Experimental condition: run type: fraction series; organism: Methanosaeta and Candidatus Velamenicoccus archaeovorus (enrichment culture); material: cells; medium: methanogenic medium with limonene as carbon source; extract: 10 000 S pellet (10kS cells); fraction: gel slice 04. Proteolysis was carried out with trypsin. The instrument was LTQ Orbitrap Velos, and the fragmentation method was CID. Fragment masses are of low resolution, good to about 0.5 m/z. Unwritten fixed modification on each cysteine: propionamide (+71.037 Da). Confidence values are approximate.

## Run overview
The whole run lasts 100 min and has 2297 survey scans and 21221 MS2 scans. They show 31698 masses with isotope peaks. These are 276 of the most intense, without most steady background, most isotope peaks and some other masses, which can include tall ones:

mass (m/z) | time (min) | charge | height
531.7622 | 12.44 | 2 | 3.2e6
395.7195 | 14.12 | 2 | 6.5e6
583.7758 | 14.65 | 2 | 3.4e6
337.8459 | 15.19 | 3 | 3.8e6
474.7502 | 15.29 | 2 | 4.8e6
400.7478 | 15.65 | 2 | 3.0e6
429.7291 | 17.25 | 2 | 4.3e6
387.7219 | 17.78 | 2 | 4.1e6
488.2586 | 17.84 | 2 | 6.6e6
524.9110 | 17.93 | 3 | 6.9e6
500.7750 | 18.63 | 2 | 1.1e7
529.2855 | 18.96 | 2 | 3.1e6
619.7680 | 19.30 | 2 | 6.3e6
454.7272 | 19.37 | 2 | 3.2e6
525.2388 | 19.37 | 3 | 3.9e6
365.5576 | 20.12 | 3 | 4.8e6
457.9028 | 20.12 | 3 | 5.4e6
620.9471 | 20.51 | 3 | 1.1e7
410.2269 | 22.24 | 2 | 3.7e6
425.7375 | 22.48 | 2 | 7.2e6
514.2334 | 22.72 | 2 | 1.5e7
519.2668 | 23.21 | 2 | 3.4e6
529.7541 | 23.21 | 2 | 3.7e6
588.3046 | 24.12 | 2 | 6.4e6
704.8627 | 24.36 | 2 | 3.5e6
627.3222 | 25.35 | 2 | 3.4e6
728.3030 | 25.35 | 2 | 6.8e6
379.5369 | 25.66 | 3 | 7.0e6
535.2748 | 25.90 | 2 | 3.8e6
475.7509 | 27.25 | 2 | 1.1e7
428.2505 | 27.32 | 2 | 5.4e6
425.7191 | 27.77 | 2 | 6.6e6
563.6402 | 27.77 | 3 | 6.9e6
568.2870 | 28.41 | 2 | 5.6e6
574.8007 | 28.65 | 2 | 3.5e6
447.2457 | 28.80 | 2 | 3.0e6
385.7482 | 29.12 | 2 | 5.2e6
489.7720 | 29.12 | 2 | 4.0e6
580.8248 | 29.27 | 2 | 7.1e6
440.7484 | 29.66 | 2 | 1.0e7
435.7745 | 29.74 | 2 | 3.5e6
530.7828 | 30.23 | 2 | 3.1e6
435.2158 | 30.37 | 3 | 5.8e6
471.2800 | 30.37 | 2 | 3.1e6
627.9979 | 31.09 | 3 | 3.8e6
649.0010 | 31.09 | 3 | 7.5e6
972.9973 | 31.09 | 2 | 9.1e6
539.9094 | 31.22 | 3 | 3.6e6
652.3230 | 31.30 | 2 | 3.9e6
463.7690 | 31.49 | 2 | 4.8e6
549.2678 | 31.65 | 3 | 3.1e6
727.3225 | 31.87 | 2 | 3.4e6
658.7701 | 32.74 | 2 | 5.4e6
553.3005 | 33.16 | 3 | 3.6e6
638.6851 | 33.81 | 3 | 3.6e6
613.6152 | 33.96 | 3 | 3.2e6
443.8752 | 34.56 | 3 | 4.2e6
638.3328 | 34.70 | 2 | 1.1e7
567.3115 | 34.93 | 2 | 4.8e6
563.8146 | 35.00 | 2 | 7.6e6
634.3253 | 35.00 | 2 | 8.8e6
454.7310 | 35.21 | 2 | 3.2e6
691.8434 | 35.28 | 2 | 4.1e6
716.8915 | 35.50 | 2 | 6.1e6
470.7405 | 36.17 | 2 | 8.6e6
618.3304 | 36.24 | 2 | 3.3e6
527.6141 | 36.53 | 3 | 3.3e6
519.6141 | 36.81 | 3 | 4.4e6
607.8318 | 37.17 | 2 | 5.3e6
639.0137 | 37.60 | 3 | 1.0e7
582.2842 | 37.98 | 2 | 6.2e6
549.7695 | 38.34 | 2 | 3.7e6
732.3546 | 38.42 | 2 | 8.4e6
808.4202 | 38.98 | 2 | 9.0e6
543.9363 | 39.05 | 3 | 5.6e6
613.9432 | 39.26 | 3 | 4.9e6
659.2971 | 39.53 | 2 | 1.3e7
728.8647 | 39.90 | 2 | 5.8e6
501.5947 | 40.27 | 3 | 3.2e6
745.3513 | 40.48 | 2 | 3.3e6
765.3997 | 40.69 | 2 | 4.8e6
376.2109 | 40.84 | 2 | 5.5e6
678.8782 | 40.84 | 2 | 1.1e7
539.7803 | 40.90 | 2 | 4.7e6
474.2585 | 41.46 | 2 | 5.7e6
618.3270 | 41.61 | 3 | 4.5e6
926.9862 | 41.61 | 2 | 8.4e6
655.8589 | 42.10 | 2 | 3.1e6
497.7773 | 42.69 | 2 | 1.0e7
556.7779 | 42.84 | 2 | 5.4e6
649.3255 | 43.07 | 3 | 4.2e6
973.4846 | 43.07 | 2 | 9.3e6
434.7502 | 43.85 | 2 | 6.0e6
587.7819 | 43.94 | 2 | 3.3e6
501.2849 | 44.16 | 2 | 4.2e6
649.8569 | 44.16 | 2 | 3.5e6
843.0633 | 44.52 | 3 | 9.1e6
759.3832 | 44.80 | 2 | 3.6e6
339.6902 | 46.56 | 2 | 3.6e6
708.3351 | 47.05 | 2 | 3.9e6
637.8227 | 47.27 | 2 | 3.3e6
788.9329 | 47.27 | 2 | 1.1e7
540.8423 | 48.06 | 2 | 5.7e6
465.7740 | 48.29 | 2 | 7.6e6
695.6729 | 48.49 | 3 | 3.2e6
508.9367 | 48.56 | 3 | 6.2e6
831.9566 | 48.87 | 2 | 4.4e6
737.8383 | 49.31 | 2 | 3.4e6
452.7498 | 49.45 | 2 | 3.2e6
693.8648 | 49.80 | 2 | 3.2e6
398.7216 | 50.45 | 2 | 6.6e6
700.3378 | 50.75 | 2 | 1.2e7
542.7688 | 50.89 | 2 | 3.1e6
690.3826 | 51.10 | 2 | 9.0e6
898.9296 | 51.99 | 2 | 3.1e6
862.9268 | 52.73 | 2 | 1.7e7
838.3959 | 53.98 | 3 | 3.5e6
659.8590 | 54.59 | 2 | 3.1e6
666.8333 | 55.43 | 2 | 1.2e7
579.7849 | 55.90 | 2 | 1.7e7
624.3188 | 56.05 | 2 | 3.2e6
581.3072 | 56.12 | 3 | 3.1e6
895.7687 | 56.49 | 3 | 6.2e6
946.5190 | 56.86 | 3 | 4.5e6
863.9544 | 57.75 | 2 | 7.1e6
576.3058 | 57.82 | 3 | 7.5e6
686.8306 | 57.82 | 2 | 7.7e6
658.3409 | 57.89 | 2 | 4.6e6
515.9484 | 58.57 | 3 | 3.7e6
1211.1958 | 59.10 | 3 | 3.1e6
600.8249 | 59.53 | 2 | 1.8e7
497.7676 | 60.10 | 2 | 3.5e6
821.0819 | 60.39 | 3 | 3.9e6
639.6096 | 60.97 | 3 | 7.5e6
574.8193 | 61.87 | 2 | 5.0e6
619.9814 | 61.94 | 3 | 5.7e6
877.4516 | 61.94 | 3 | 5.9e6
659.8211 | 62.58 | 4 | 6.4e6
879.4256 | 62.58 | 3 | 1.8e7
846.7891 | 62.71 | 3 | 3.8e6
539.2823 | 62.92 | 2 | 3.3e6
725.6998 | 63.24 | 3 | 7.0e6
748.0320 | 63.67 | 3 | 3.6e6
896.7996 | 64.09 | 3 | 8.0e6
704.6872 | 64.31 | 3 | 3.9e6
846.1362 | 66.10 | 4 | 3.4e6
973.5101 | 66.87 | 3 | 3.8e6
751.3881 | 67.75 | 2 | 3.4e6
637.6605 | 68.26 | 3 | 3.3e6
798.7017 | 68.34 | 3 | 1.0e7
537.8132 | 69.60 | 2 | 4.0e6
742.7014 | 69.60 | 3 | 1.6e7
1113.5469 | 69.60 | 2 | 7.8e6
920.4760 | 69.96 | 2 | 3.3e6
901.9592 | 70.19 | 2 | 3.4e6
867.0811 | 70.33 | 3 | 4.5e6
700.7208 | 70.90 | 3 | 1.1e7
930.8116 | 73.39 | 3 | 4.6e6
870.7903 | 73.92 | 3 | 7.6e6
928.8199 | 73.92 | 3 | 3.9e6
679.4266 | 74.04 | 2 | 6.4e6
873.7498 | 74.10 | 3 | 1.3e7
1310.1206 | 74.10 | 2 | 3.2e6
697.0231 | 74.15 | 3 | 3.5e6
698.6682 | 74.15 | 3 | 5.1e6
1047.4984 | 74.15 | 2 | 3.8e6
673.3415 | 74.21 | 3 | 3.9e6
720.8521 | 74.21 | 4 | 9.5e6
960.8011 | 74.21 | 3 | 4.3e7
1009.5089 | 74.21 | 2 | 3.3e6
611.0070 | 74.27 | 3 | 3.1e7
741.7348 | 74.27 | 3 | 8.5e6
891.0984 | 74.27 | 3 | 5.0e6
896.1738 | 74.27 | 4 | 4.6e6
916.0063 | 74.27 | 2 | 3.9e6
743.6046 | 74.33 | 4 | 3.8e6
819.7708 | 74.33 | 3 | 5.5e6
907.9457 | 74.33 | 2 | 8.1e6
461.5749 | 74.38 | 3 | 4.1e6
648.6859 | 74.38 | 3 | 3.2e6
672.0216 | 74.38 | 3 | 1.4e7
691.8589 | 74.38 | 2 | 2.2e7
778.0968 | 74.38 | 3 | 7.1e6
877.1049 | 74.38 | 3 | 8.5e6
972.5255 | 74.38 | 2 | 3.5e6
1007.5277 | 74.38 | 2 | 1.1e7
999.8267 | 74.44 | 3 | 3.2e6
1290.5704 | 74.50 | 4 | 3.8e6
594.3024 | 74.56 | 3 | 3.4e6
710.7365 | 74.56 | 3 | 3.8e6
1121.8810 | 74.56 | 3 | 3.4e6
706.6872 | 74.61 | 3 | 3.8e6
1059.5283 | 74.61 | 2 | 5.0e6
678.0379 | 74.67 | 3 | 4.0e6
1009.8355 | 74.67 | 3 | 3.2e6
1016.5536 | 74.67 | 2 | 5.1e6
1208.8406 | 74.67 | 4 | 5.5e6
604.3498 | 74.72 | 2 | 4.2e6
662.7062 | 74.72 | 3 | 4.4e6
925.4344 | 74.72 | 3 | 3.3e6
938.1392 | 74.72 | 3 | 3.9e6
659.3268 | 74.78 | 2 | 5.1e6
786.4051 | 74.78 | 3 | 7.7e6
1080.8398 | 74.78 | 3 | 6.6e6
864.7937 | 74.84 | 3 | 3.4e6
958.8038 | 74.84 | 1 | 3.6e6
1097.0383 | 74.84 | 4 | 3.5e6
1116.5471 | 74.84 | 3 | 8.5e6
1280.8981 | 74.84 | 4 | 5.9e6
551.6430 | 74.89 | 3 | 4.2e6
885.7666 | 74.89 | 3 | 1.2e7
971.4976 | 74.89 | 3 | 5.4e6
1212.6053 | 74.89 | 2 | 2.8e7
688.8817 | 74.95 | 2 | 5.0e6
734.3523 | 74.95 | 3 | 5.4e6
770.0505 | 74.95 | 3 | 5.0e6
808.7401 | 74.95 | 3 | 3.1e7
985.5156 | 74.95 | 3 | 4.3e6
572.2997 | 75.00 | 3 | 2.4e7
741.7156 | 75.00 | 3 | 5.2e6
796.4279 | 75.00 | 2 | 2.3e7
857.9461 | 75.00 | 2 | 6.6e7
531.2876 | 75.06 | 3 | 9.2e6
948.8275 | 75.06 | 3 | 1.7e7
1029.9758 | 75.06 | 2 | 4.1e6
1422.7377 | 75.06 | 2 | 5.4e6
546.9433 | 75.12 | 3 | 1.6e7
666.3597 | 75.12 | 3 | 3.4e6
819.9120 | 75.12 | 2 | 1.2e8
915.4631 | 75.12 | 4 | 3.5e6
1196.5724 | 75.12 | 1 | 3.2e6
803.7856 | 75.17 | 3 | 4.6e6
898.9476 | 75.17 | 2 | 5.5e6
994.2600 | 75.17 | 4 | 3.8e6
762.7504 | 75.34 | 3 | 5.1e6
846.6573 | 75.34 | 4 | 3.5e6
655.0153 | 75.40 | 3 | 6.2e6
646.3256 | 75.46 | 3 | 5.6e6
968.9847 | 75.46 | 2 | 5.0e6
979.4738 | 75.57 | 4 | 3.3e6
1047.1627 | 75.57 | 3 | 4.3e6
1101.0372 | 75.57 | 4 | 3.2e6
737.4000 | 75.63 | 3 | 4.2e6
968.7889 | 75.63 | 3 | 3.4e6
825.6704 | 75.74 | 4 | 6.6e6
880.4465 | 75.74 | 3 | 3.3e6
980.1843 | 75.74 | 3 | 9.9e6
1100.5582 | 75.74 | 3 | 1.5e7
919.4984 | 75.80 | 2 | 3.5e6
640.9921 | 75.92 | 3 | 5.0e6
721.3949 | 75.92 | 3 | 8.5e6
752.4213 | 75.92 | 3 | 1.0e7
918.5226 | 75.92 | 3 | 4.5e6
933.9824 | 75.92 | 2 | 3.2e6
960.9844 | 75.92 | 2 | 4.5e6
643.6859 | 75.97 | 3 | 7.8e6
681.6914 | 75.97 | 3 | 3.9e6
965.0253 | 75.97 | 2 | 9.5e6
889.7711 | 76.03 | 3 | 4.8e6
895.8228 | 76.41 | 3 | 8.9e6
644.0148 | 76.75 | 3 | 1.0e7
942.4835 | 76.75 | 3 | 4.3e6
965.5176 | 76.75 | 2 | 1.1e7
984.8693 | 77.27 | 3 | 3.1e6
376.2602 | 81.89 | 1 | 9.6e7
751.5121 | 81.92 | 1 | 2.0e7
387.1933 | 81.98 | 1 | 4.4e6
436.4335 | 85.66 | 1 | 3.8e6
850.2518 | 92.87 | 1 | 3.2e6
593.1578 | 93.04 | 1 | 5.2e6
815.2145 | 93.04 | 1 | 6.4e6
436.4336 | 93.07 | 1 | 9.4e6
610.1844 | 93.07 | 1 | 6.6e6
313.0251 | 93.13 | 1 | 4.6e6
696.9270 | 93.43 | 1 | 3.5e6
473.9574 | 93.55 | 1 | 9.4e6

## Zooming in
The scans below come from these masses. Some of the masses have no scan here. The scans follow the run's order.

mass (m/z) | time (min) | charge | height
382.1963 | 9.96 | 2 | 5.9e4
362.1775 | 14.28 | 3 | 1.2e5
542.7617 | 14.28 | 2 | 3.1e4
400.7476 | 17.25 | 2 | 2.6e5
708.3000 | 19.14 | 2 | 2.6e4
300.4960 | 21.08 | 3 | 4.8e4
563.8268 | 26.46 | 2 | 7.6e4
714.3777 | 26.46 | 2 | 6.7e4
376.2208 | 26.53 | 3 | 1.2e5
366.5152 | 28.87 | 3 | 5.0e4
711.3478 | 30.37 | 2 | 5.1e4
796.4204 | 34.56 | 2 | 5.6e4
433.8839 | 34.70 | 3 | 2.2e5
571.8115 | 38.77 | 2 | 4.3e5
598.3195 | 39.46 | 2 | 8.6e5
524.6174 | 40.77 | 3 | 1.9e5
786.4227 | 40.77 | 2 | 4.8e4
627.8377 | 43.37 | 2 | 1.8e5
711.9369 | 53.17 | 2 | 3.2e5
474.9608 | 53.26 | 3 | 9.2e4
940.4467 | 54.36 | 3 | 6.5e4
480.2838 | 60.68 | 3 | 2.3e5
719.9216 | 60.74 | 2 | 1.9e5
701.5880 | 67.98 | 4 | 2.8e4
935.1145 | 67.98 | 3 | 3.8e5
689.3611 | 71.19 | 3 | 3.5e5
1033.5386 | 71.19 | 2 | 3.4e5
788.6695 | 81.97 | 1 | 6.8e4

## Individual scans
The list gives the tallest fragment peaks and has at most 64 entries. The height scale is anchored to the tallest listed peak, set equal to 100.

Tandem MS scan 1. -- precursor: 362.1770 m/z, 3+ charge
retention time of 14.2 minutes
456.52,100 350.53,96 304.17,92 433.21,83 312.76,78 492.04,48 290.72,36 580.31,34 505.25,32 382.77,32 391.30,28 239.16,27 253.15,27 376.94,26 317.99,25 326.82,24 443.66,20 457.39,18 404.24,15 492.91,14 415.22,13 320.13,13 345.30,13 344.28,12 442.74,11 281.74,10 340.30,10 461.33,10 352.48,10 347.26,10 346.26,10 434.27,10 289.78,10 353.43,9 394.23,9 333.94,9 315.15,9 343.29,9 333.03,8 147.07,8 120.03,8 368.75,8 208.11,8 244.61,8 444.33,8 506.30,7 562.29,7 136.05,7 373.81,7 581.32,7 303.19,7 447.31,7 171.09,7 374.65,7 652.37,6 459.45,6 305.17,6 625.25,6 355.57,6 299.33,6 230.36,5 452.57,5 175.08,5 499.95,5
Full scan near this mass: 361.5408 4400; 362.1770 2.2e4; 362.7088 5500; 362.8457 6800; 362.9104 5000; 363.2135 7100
ID: YRGQFEER 99%
Assignments: {"y1": 175.08, "y2": 304.17, "y3": 433.21, "y4": 580.31, "y4²⁺": 290.72, "y7²⁺": 461.33, "b2": 320.13, "b4": 505.25, "b4²⁺": 253.15, "b5": 652.37, "b5²⁺": 326.82, "b6²⁺": 391.30, "y3-H2O": 415.22, "y4-H2O": 562.29, "b2-NH3": 303.19, "imm F": 120.03, "y3 iso1": 434.27, "b4 iso1": 506.30, "y4 iso1": 581.32}

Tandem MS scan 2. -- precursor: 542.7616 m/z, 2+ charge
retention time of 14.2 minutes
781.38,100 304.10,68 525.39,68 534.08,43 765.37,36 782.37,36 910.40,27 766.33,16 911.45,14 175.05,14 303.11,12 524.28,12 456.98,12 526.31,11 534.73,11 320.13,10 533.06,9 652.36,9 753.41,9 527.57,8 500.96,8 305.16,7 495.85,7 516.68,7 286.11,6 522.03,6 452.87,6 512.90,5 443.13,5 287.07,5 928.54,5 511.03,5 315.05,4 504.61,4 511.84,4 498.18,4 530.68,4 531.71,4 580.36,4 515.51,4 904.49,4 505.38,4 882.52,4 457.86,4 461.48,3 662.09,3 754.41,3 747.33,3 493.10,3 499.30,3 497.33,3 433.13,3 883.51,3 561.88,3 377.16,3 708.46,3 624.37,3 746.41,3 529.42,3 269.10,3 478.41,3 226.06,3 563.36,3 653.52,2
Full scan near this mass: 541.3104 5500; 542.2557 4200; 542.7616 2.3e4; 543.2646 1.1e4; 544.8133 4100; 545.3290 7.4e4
The same neutral mass as scan 1, in a different charge state and at about the same time. The peaks in common include scan 1's b2, b5, y1, y2, y3 and y4.
ID: YRGQFEER 99%
Assignments: {"y1": 175.05, "y2": 304.10, "y3": 433.13, "y4": 580.36, "y6": 765.37, "b2": 320.13, "b3": 377.16, "b5": 652.36, "b6": 781.38, "b7": 910.40, "y2-H2O": 286.11, "y6-H2O": 747.33, "y7-NH3": 904.49, "b2-NH3": 303.11, "a6": 753.41, "p-H2O²⁺": 534.08, "p-NH3²⁺": 534.73, "b5 iso1": 653.52, "y6 iso1": 766.33, "b6 iso1": 782.37, "b7 iso1": 911.45}

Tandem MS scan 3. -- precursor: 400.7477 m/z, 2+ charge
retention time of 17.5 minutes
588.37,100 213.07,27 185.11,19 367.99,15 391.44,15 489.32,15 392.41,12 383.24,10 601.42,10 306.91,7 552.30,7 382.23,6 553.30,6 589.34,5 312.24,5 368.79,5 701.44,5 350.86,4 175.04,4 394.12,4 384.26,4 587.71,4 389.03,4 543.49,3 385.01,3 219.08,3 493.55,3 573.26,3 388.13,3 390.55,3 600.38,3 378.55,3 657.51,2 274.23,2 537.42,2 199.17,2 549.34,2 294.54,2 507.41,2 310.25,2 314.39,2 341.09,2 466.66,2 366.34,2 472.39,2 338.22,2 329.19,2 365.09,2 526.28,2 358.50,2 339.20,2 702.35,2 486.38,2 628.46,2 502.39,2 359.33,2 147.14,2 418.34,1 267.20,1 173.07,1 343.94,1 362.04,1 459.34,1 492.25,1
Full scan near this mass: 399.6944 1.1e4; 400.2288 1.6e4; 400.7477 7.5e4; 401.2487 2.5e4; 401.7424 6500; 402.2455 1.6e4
ID: VIVAEAAK 98%
Assignments: {"y5": 489.32, "y6": 588.37, "y7": 701.44, "b2": 213.07, "b3": 312.24, "b4": 383.24, "a2": 185.11, "y6 iso1": 589.34, "y7 iso1": 702.35}

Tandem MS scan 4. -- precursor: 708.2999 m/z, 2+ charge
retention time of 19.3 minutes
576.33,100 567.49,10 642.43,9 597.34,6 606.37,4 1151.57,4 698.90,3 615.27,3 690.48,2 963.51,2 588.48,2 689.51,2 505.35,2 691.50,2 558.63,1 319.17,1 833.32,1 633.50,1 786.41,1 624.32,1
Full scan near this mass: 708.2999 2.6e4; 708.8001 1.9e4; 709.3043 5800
ID: none found

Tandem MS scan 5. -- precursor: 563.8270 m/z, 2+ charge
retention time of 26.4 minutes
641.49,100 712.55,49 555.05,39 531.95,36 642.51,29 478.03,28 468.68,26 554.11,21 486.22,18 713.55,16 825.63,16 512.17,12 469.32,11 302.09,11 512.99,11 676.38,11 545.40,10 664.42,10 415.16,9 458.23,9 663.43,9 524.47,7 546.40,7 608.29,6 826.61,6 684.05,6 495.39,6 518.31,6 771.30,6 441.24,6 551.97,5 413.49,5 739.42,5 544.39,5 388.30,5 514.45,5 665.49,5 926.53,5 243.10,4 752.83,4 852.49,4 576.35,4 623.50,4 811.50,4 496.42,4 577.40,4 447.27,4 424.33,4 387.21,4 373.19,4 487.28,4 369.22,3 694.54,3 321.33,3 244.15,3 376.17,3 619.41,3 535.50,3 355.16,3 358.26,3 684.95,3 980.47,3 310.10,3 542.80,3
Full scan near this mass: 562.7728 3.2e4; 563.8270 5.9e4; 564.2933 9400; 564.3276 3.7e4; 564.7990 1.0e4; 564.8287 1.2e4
ID: GDELAPGVLKK 99%
Assignments: {"y3": 388.30, "y5": 544.39, "y6": 641.49, "y7": 712.55, "y8": 825.63, "y9²⁺": 478.03, "b3": 302.09, "b4": 415.16, "b5": 486.22, "b8": 739.42, "b9": 852.49, "b10": 980.47, "a4": 387.21, "a5": 458.23, "p-H2O²⁺": 555.05, "y6 iso1": 642.51, "y7 iso1": 713.55, "y8 iso1": 826.61}

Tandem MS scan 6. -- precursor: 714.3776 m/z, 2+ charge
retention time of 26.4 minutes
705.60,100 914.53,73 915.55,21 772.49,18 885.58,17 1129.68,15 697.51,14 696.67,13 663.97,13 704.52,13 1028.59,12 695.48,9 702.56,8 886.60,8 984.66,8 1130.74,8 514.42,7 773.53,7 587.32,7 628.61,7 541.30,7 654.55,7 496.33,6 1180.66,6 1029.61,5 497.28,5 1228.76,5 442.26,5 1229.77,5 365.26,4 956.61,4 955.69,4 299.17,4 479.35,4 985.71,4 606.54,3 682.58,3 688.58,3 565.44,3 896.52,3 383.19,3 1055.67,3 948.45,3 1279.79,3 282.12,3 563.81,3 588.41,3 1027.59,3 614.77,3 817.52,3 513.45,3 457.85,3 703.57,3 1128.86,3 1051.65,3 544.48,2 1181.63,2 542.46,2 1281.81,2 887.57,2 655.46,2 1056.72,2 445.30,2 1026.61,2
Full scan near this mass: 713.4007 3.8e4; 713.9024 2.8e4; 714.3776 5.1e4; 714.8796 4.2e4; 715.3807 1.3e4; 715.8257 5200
ID: QAVTNPDGTVQGIK 99%
Assignments: {"y4": 445.30, "y5": 544.48, "y7": 702.56, "y8": 817.52, "y9": 914.53, "y9²⁺": 457.85, "y10": 1028.59, "y11": 1129.68, "y11²⁺": 565.44, "y12": 1228.76, "b3": 299.17, "b5": 514.42, "y9-H2O": 896.52, "b4-NH3": 383.19, "b5-H2O": 496.33, "p-H2O²⁺": 705.60, "y7 iso1": 703.57, "y9 iso1": 915.55, "y10 iso1": 1029.61, "y11 iso1": 1130.74, "y12 iso1": 1229.77}

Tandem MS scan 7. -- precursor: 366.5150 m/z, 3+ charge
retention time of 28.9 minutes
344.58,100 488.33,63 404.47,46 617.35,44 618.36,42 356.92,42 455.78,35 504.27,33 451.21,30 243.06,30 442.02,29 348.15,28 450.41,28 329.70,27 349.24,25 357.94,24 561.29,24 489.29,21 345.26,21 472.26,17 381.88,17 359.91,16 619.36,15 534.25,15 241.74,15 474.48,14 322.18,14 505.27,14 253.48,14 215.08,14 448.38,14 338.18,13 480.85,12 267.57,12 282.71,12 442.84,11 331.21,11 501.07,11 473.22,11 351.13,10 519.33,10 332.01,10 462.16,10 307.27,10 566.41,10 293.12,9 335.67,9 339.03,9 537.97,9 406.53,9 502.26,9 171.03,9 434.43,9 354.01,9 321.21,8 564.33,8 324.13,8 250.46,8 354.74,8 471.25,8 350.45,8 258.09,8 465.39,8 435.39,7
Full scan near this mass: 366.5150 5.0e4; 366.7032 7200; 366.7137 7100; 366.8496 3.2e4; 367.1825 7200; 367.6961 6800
ID: unassigned

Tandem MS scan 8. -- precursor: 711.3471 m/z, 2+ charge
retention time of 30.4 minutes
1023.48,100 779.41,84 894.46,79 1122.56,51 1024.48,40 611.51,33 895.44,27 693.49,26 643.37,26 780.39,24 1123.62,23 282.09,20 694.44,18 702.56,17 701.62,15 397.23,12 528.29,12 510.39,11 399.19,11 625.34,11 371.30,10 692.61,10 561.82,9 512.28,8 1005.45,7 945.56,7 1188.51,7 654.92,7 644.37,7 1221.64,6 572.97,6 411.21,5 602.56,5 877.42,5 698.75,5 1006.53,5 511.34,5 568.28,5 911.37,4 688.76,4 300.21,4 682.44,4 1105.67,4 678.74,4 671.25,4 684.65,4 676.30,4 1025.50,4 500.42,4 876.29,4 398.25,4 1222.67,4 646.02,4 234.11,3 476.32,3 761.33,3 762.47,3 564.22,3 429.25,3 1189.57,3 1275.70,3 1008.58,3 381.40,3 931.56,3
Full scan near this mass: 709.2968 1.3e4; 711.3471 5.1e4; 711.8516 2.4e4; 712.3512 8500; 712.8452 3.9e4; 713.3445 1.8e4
ID: unassigned

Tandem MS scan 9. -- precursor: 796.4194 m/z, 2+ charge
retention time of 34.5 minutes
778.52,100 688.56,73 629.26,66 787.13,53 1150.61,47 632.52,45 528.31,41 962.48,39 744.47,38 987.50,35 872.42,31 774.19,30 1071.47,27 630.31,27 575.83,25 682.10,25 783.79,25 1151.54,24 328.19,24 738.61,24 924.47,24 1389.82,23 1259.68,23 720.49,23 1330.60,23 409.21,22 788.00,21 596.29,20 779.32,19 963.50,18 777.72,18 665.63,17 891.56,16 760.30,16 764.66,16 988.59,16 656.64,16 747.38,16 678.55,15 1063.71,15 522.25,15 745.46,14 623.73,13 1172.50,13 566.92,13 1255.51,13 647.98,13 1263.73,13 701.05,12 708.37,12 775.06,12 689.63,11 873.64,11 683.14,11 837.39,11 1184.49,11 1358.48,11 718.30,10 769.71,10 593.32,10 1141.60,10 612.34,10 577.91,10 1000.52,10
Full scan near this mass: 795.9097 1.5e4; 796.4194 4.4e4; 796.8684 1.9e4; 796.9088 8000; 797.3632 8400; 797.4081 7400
ID: DLVIYDKDTPQQR selected as M+1 90%
Assignments: {"y4": 528.31, "y5": 629.26, "y6": 744.47, "y7": 872.42, "y8": 987.50, "y9": 1150.61, "y9²⁺": 575.83, "y10": 1263.73, "y10²⁺": 632.52, "y11²⁺": 682.10, "y12²⁺": 738.61, "b3": 328.19, "b8": 962.48, "y5-NH3": 612.34, "p-H2O²⁺": 787.13, "y5 iso1": 630.31, "y6 iso1": 745.46, "b8 iso1": 963.50, "y8 iso1": 988.59, "y9 iso1": 1151.54}

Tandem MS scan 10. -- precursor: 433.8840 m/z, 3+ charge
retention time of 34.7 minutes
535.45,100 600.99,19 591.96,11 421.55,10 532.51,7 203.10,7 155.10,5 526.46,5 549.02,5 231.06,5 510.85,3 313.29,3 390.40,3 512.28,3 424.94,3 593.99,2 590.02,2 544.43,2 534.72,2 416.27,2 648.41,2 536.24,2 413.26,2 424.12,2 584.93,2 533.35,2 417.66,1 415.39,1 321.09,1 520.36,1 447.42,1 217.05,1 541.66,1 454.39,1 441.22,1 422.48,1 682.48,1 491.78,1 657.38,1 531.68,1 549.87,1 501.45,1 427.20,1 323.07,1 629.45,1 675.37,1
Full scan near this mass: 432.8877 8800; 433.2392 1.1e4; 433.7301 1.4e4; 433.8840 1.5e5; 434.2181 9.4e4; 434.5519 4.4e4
ID: VMSELDIAEHR 99%
Assignments: {"y4": 512.28, "y5²⁺": 313.29, "y9²⁺": 535.45, "y10²⁺": 600.99, "b2": 231.06, "y10-H2O²⁺": 591.96, "b8-H2O²⁺": 421.55, "a2": 203.10}

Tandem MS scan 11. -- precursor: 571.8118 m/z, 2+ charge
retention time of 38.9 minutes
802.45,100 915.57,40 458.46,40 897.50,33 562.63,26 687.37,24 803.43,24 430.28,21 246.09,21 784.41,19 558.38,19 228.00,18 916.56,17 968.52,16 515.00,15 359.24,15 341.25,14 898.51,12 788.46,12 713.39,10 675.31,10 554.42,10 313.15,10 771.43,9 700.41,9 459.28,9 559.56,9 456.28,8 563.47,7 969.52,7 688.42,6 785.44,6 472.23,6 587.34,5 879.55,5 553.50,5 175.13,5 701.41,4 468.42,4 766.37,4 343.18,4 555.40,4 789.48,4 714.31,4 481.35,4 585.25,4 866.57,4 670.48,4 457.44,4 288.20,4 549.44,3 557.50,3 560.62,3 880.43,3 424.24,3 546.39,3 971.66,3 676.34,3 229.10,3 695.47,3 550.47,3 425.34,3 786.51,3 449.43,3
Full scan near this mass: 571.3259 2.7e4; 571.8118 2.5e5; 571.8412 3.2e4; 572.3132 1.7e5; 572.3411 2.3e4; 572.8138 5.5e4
ID: GGIIDEQALAR 99%
Assignments: {"y1": 175.13, "y2": 246.09, "y3": 359.24, "y4": 430.28, "y5": 558.38, "y6": 687.37, "y7": 802.45, "y8": 915.57, "y8²⁺": 458.46, "y9²⁺": 515.00, "b4": 341.25, "b5": 456.28, "b6": 585.25, "b7": 713.39, "b8": 784.41, "b9": 897.50, "b10": 968.52, "b7-H2O": 695.47, "b8-H2O": 766.37, "b9-H2O": 879.55, "a4": 313.15, "p-H2O²⁺": 562.63, "y5 iso1": 559.56, "y6 iso1": 688.42, "b7 iso1": 714.31, "y7 iso1": 803.43, "y8 iso1": 916.56, "b10 iso1": 969.52}

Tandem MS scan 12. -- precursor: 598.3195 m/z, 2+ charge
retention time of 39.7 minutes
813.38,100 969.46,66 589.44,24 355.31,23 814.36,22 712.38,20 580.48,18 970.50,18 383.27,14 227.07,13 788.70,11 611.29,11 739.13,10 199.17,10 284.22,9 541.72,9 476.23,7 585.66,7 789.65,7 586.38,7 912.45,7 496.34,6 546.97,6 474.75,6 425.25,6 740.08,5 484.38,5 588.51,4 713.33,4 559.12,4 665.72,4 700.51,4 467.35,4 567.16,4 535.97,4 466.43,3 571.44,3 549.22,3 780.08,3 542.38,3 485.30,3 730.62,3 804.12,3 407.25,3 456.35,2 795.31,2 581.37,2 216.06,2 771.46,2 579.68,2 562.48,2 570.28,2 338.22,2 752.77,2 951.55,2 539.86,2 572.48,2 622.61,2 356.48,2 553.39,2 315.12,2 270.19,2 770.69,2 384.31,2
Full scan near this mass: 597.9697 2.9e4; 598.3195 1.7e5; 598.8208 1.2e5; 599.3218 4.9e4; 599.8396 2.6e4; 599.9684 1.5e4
ID: LLGVTTDASYR 99%
Assignments: {"y2": 338.22, "y3": 425.25, "y4": 496.34, "y5": 611.29, "y6": 712.38, "y7": 813.38, "y8": 912.45, "y9": 969.46, "y10²⁺": 541.72, "b2": 227.07, "b3": 284.22, "b4": 383.27, "b5": 484.38, "b7": 700.51, "b8": 771.46, "y7-H2O": 795.31, "a2": 199.17, "a4": 355.31, "a5": 456.35, "p-H2O²⁺": 589.44, "b4 iso1": 384.31, "y6 iso1": 713.33, "y7 iso1": 814.36, "y9 iso1": 970.50}

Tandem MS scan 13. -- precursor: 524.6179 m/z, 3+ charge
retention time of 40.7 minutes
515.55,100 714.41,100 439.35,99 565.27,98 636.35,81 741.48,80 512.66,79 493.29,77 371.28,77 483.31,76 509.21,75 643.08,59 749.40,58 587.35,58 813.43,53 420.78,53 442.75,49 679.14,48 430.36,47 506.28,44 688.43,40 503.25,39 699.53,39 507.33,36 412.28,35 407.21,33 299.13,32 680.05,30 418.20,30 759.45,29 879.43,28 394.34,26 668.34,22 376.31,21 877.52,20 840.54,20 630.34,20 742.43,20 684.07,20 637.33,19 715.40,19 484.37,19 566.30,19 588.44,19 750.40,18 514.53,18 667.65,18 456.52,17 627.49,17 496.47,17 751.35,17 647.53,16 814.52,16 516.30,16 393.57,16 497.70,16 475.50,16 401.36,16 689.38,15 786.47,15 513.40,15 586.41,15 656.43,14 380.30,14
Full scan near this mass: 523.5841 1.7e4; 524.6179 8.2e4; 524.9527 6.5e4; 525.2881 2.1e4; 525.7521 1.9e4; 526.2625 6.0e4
ID: RLEDEAVATGEIIR 99%
Assignments: {"y3": 401.36, "y5": 587.35, "y6": 688.43, "y7": 759.45, "y7²⁺": 380.30, "b6": 714.41, "b7": 813.43, "b7²⁺": 407.21, "b8²⁺": 442.75, "b9²⁺": 493.29, "b11²⁺": 586.41, "b12²⁺": 643.08, "b13²⁺": 699.53, "a3": 371.28, "y5 iso1": 588.44, "y6 iso1": 689.38, "b6 iso1": 715.40, "b7 iso1": 814.52}

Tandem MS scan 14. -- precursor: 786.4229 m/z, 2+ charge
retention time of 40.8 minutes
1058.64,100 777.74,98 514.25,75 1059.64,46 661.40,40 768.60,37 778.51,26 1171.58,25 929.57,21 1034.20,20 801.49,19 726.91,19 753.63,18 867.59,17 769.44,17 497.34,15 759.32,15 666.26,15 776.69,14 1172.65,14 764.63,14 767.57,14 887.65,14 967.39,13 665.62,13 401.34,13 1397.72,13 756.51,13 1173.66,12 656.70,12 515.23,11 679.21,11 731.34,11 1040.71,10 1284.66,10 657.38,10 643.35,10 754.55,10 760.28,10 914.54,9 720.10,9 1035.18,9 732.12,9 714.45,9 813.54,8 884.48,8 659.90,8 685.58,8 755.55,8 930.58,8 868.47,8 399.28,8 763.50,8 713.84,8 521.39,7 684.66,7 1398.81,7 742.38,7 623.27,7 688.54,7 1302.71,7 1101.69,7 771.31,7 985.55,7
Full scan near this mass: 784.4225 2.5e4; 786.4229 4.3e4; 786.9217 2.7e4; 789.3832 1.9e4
The same neutral mass as scan 13, at another charge and at about the same time. Shared peaks include scan 13's b6, b7, y3, y6 and y7.
ID: RLEDEAVATGEIIR 99%
Assignments: {"y3": 401.34, "y6": 688.54, "y7": 759.32, "y9": 929.57, "y10": 1058.64, "y11": 1173.66, "y12": 1302.71, "b3": 399.28, "b4": 514.25, "b5": 643.35, "b6": 714.45, "b7": 813.54, "b8": 884.48, "b9": 985.55, "b11": 1171.58, "b12": 1284.66, "b13": 1397.72, "y7-NH3": 742.38, "b4-NH3": 497.34, "p-H2O²⁺": 777.74, "b4 iso1": 515.23, "y7 iso1": 760.28, "y9 iso1": 930.58, "y10 iso1": 1059.64, "b11 iso1": 1172.65}

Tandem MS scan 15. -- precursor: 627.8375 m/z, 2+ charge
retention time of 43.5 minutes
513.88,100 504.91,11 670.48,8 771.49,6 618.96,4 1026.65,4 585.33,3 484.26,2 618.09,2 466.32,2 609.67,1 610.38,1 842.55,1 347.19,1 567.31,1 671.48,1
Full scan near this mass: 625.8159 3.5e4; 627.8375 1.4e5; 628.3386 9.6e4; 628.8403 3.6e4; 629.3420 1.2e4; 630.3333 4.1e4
ID: DIPSATPIIN[Deamidated]GR 85%
Assignments: {"y3": 347.19, "y6": 670.48, "y7": 771.49, "y10": 1026.65, "y10²⁺": 513.88, "b5": 484.26, "b6": 585.33, "y10-H2O²⁺": 504.91, "b5-H2O": 466.32, "b6-H2O": 567.31, "p-H2O²⁺": 618.96, "y6 iso1": 671.48}

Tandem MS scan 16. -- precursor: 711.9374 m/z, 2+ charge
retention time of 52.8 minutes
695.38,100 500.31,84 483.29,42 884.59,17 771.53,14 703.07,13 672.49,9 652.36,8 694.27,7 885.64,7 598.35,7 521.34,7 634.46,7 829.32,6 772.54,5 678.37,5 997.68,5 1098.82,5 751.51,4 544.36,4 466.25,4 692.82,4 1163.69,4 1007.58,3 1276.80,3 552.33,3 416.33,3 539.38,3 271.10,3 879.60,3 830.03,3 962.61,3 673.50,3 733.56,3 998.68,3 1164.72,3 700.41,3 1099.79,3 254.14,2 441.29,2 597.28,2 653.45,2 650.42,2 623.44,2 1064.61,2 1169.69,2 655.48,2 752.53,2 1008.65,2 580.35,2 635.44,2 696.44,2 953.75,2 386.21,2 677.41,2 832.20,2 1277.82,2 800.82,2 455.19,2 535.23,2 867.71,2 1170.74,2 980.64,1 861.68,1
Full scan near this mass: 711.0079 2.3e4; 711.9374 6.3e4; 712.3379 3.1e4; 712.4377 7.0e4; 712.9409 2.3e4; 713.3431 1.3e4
ID: GPVATILVQQGVLK 99%
Assignments: {"y4": 416.33, "y5": 544.36, "y6": 672.49, "y7": 771.53, "y8": 884.59, "y9": 997.68, "y10": 1098.82, "y11": 1169.69, "b3": 254.14, "b6": 539.38, "b7": 652.36, "b8": 751.51, "b9": 879.60, "b10": 1007.58, "b11": 1064.61, "b12": 1163.69, "b13": 1276.80, "y6-NH3": 655.48, "y9-NH3": 980.64, "b6-H2O": 521.34, "b7-H2O": 634.46, "b8-H2O": 733.56, "p-H2O²⁺": 703.07, "b7-H2O iso1": 635.44, "b7 iso1": 653.45, "y6 iso1": 673.50, "b8 iso1": 752.53, "y7 iso1": 772.54, "y8 iso1": 885.64, "y9 iso1": 998.68, "b10 iso1": 1008.65, "y10 iso1": 1099.79, "b12 iso1": 1164.72, "y11 iso1": 1170.74, "b13 iso1": 1277.82}

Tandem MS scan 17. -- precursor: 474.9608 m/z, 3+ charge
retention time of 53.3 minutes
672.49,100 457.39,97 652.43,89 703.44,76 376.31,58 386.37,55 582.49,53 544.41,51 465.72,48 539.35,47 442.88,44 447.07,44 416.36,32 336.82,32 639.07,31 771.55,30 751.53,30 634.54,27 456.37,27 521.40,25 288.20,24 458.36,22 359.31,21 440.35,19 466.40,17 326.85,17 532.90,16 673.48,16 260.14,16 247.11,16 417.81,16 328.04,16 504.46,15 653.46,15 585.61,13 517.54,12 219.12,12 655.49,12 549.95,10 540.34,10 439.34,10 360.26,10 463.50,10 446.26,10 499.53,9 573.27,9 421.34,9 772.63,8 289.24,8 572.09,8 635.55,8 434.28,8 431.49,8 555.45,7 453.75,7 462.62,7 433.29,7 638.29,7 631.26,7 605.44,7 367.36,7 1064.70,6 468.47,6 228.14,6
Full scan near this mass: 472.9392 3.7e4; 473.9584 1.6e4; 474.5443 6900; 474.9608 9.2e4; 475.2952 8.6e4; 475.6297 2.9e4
Same neutral mass as scan 16, at another charge and at about the same time. Recurring here: that scan's b6, b7, b8, b11, y4, y5, y6 and y7.
ID: GPVATILVQQGVLK 99%
Assignments: {"y2": 260.14, "y3": 359.31, "y4": 416.36, "y5": 544.41, "y6": 672.49, "y6²⁺": 336.82, "y7": 771.55, "y7²⁺": 386.37, "y8²⁺": 442.88, "y9²⁺": 499.53, "y10²⁺": 549.95, "y11²⁺": 585.61, "b6": 539.35, "b7": 652.43, "b7²⁺": 326.85, "b8": 751.53, "b8²⁺": 376.31, "b9²⁺": 440.35, "b10²⁺": 504.46, "b11": 1064.70, "b11²⁺": 532.90, "b12²⁺": 582.49, "b13²⁺": 639.07, "b6-H2O": 521.40, "b8-H2O²⁺": 367.36, "b9-H2O²⁺": 431.49, "b6 iso1": 540.34, "b7 iso1": 653.46, "y6 iso1": 673.48, "y7 iso1": 772.63}

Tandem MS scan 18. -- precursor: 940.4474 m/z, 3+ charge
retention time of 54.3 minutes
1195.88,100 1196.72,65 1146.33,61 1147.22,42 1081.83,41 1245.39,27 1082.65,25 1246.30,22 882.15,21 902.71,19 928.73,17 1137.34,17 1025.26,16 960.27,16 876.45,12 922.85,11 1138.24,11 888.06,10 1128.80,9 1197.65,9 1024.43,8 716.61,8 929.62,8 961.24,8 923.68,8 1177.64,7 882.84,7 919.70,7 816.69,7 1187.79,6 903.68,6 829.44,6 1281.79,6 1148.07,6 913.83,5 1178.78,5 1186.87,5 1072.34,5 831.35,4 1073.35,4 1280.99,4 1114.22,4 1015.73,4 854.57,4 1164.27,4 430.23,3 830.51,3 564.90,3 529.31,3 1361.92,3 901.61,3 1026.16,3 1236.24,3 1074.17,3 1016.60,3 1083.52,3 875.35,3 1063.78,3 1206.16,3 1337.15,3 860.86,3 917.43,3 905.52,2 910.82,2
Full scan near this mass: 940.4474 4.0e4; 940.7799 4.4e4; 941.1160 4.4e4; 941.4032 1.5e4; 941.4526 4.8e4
ID: ASTAVVENEDGDTVGM[Oxidation]VSVLSDITHEK 99%
Assignments: {"y7": 829.44, "y10": 1128.80, "y13²⁺": 716.61, "y15²⁺": 816.69, "y17²⁺": 902.71, "y18²⁺": 960.27, "y20²⁺": 1081.83, "y21²⁺": 1146.33, "y22²⁺": 1195.88, "y23²⁺": 1245.39, "y25³⁺": 888.06, "b5": 430.23, "b6": 529.31, "b9": 901.61, "b26²⁺": 1337.15, "y19²⁺ or y9-NH3": 1024.43, "y21-H2O²⁺ or y21-NH3²⁺": 1137.34, "y7 iso1": 830.51}

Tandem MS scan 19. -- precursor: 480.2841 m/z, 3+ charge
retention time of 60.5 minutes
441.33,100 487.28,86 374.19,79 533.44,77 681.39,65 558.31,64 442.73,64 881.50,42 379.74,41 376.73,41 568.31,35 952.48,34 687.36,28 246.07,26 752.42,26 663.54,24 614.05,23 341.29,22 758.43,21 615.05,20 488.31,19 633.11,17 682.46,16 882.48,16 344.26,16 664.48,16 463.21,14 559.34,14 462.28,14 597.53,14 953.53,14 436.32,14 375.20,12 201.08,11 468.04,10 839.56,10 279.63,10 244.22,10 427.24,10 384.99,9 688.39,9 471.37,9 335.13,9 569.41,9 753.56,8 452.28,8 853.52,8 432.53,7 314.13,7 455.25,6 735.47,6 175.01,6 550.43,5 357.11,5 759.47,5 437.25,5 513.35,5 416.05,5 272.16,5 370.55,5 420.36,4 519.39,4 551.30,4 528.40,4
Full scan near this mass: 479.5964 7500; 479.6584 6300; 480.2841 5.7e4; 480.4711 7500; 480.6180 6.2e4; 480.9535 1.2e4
ID: LVNQLLAEAIQAR 99%
Assignments: {"y1": 175.01, "y2": 246.07, "y3": 374.19, "y4": 487.28, "y4²⁺": 244.22, "y5": 558.31, "y5²⁺": 279.63, "y6": 687.36, "y6²⁺": 344.26, "y7": 758.43, "y7²⁺": 379.74, "y8²⁺": 436.32, "y11²⁺": 614.05, "y12²⁺": 663.54, "b4": 455.25, "b5": 568.31, "b6": 681.39, "b6²⁺": 341.29, "b7": 752.42, "b7²⁺": 376.73, "b8": 881.50, "b8²⁺": 441.33, "b9": 952.48, "b10²⁺": 533.44, "b11²⁺": 597.53, "b12²⁺": 633.11, "y3-NH3": 357.11, "y6-H2O²⁺": 335.13, "b7-NH3": 735.47, "a4 or y8-H2O²⁺": 427.24, "y3 iso1": 375.20, "y4 iso1": 488.31, "y5 iso1": 559.34, "b5 iso1": 569.41, "b6 iso1": 682.46, "y6 iso1": 688.39, "b7 iso1": 753.56, "y7 iso1": 759.47, "b8 iso1": 882.48, "b9 iso1": 953.53}

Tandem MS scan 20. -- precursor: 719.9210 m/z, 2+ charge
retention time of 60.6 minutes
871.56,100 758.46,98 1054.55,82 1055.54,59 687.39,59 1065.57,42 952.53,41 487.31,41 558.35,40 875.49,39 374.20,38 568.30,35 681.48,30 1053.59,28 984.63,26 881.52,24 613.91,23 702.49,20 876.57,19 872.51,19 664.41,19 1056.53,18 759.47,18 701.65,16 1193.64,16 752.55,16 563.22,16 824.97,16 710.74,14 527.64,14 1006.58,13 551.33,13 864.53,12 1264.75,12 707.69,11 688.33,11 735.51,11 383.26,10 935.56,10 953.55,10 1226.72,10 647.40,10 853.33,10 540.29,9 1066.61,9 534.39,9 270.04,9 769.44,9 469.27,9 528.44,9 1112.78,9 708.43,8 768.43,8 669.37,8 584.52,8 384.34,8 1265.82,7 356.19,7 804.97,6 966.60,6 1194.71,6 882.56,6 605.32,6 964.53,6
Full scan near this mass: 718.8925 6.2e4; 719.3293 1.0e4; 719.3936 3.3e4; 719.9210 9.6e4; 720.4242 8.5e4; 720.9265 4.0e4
The same neutral mass as scan 19, in a different charge state and at about the same time. Recurring here: that scan's b8, b9, y3, y4, y5, y6, y7 and y11²⁺.
ID: LVNQLLAEAIQAR 99%
Assignments: {"y3": 374.20, "y4": 487.31, "y5": 558.35, "y6": 687.39, "y7": 758.46, "y8": 871.56, "y9": 984.63, "y10": 1112.78, "y11": 1226.72, "y11²⁺": 613.91, "b5": 568.30, "b6": 681.48, "b7": 752.55, "b8": 881.52, "b9": 952.53, "b10": 1065.57, "b11": 1193.64, "b12": 1264.75, "y3-H2O": 356.19, "y4-H2O": 469.27, "y6-H2O": 669.37, "y9-H2O": 966.60, "b5-NH3": 551.33, "b6-NH3": 664.41, "b7-NH3": 735.51, "b8-NH3": 864.53, "b9-NH3": 935.56, "y5-H2O or a5": 540.29, "p-H2O²⁺": 710.74, "y6 iso1": 688.33, "y7 iso1": 759.47, "y8 iso1": 872.51, "b8 iso1": 882.56, "b9 iso1": 953.55, "b10 iso1": 1066.61, "b11 iso1": 1194.71, "b12 iso1": 1265.82}

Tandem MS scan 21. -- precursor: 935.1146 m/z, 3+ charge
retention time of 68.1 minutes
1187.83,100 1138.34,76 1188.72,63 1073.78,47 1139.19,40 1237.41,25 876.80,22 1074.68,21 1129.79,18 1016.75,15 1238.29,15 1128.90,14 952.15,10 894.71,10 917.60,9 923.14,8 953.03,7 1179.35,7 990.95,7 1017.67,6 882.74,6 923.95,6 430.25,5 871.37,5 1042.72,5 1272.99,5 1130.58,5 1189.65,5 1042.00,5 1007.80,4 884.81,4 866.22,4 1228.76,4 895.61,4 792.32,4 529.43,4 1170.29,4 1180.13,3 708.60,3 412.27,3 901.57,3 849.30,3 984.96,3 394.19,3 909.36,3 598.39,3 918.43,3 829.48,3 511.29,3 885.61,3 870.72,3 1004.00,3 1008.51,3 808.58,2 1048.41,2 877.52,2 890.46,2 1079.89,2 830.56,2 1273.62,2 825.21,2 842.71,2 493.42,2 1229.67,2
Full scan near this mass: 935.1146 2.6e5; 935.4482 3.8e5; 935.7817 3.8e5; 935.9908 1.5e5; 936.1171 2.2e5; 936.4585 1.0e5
Against scan 18, the neutral mass is about 16.00 Da lighter. The peaks in common include scan 18's b6, b9 and y10. Shifted by that mass, divided by the ion's charge: that scan's y13²⁺ to 708.60, y17²⁺ to 894.71, y18²⁺ to 952.15, y21²⁺ to 1138.34, y22²⁺ to 1187.83.
ID: ASTAVVENEDGDTVGMVSVLSDITHEK 90%
Assignments: {"y10": 1128.90, "y13²⁺": 708.60, "y16²⁺": 866.22, "y17²⁺": 894.71, "y18²⁺": 952.15, "y21²⁺": 1138.34, "y22²⁺": 1187.83, "y23²⁺": 1237.41, "y24²⁺": 1272.99, "b6": 529.43, "b9": 901.57, "y25-H2O³⁺": 876.80, "b10 or y19²⁺": 1016.75, "b11 or y20²⁺": 1073.78}

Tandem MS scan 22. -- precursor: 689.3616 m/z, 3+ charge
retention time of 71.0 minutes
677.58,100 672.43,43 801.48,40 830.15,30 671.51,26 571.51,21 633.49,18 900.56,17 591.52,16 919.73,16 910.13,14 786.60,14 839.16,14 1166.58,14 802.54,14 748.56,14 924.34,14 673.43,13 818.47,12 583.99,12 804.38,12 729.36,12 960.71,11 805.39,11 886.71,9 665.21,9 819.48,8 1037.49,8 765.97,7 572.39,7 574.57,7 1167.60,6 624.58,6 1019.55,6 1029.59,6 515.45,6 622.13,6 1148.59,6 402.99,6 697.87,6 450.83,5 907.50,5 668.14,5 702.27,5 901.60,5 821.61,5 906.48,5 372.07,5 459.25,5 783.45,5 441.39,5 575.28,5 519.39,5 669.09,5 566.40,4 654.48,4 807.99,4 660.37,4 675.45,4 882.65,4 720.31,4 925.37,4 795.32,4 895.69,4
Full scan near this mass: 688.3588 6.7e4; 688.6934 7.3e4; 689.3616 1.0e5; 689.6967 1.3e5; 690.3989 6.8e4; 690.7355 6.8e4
ID: EFLSNEGFIEVETPILTK 99%
Assignments: {"y5": 571.51, "y6": 672.43, "y7": 801.48, "y8": 900.56, "y8²⁺": 450.83, "y9": 1029.59, "y9²⁺": 515.45, "y15²⁺": 839.16, "y16²⁺": 895.69, "b6": 720.31, "b8": 924.34, "b9": 1037.49, "b9²⁺": 519.39, "b10": 1166.58, "b10²⁺": 583.99, "b11²⁺": 633.49, "b12²⁺": 697.87, "b13²⁺": 748.56, "b16²⁺": 910.13, "y6-H2O": 654.48, "y7-H2O": 783.45, "y13-H2O²⁺": 729.36, "y14-H2O²⁺": 786.60, "y15-H2O²⁺": 830.15, "y16-H2O²⁺": 886.71, "b4-H2O": 459.25, "b8-H2O": 906.48, "b10-H2O": 1148.59, "b17²⁺ or y17-NH3²⁺": 960.71, "y5 iso1": 572.39, "y6 iso1": 673.43, "y7 iso1": 802.54, "y8 iso1": 901.60, "b8 iso1": 925.37, "b10 iso1": 1167.60}

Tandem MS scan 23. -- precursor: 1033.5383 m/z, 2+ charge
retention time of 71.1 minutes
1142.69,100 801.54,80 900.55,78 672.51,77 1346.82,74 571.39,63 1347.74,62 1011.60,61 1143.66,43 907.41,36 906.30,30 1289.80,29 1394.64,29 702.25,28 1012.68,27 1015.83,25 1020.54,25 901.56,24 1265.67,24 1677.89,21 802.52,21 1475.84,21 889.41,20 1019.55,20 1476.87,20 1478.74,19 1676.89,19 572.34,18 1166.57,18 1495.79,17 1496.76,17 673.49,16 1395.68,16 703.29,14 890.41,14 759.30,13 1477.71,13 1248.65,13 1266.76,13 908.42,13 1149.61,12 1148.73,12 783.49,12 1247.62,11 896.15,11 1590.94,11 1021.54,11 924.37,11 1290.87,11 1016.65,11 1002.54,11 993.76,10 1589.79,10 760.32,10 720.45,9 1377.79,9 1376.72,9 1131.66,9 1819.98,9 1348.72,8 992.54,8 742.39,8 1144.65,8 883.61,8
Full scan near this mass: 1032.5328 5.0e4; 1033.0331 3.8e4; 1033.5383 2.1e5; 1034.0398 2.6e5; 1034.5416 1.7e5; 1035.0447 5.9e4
The same neutral mass as scan 22, in a different charge state and at about the same time. Recurring here: scan 22's b6, b8, b10, y5, y6, y7 and y8.
ID: EFLSNEGFIEVETPILTK 99%
Assignments: {"y5": 571.39, "y6": 672.51, "y7": 801.54, "y8": 900.55, "y10": 1142.69, "y11": 1289.80, "y12": 1346.82, "y13": 1475.84, "y14": 1589.79, "y15": 1676.89, "b6": 720.45, "b8": 924.37, "b10": 1166.57, "b11": 1265.67, "b12": 1394.64, "b13": 1495.79, "y7-H2O": 783.49, "y8-NH3": 883.61, "b6-H2O": 702.25, "b7-H2O": 759.30, "b8-NH3": 907.41, "b9-H2O": 1019.55, "b9-NH3": 1020.54, "b10-NH3": 1149.61, "b11-H2O": 1247.62, "b11-NH3": 1248.65, "b12-H2O": 1376.72, "b13-NH3": 1478.74, "a15": 1677.89, "y5 iso1": 572.34, "y6 iso1": 673.49, "y7 iso1": 802.52, "y8 iso1": 901.56, "b8-NH3 iso1": 908.42, "b9-NH3 iso1": 1021.54, "y10 iso1": 1143.66, "b11 iso1": 1266.76, "y11 iso1": 1290.87, "y12 iso1": 1347.74, "b12 iso1": 1395.68, "y13 iso1": 1476.87, "b13 iso1": 1496.76, "y14 iso1": 1590.94}

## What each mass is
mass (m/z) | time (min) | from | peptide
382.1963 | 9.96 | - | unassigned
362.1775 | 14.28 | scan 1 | YRGQFEER
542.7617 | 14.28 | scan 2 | YRGQFEER
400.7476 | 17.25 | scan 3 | VIVAEAAK
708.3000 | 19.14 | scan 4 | unassigned
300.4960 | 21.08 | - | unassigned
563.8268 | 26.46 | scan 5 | GDELAPGVLKK
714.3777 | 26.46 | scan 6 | QAVTNPDGTVQGIK
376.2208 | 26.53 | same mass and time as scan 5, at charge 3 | GDELAPGVLKK
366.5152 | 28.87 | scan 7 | unassigned
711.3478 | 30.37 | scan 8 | unassigned
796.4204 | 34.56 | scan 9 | DLVIYDKDTPQQR selected as M+1
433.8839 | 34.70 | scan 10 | VMSELDIAEHR
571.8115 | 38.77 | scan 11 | GGIIDEQALAR
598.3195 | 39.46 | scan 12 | LLGVTTDASYR
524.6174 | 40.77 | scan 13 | RLEDEAVATGEIIR
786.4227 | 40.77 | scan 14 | RLEDEAVATGEIIR
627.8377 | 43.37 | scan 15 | DIPSATPIIN[Deamidated]GR
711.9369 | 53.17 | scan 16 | GPVATILVQQGVLK
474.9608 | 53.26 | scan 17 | GPVATILVQQGVLK
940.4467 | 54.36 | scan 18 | ASTAVVENEDGDTVGM[Oxidation]VSVLSDITHEK
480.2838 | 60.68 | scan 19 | LVNQLLAEAIQAR
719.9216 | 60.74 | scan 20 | LVNQLLAEAIQAR
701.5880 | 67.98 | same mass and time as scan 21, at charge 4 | ASTAVVENEDGDTVGMVSVLSDITHEK
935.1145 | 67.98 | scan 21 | ASTAVVENEDGDTVGMVSVLSDITHEK
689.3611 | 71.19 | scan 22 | EFLSNEGFIEVETPILTK
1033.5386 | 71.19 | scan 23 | EFLSNEGFIEVETPILTK
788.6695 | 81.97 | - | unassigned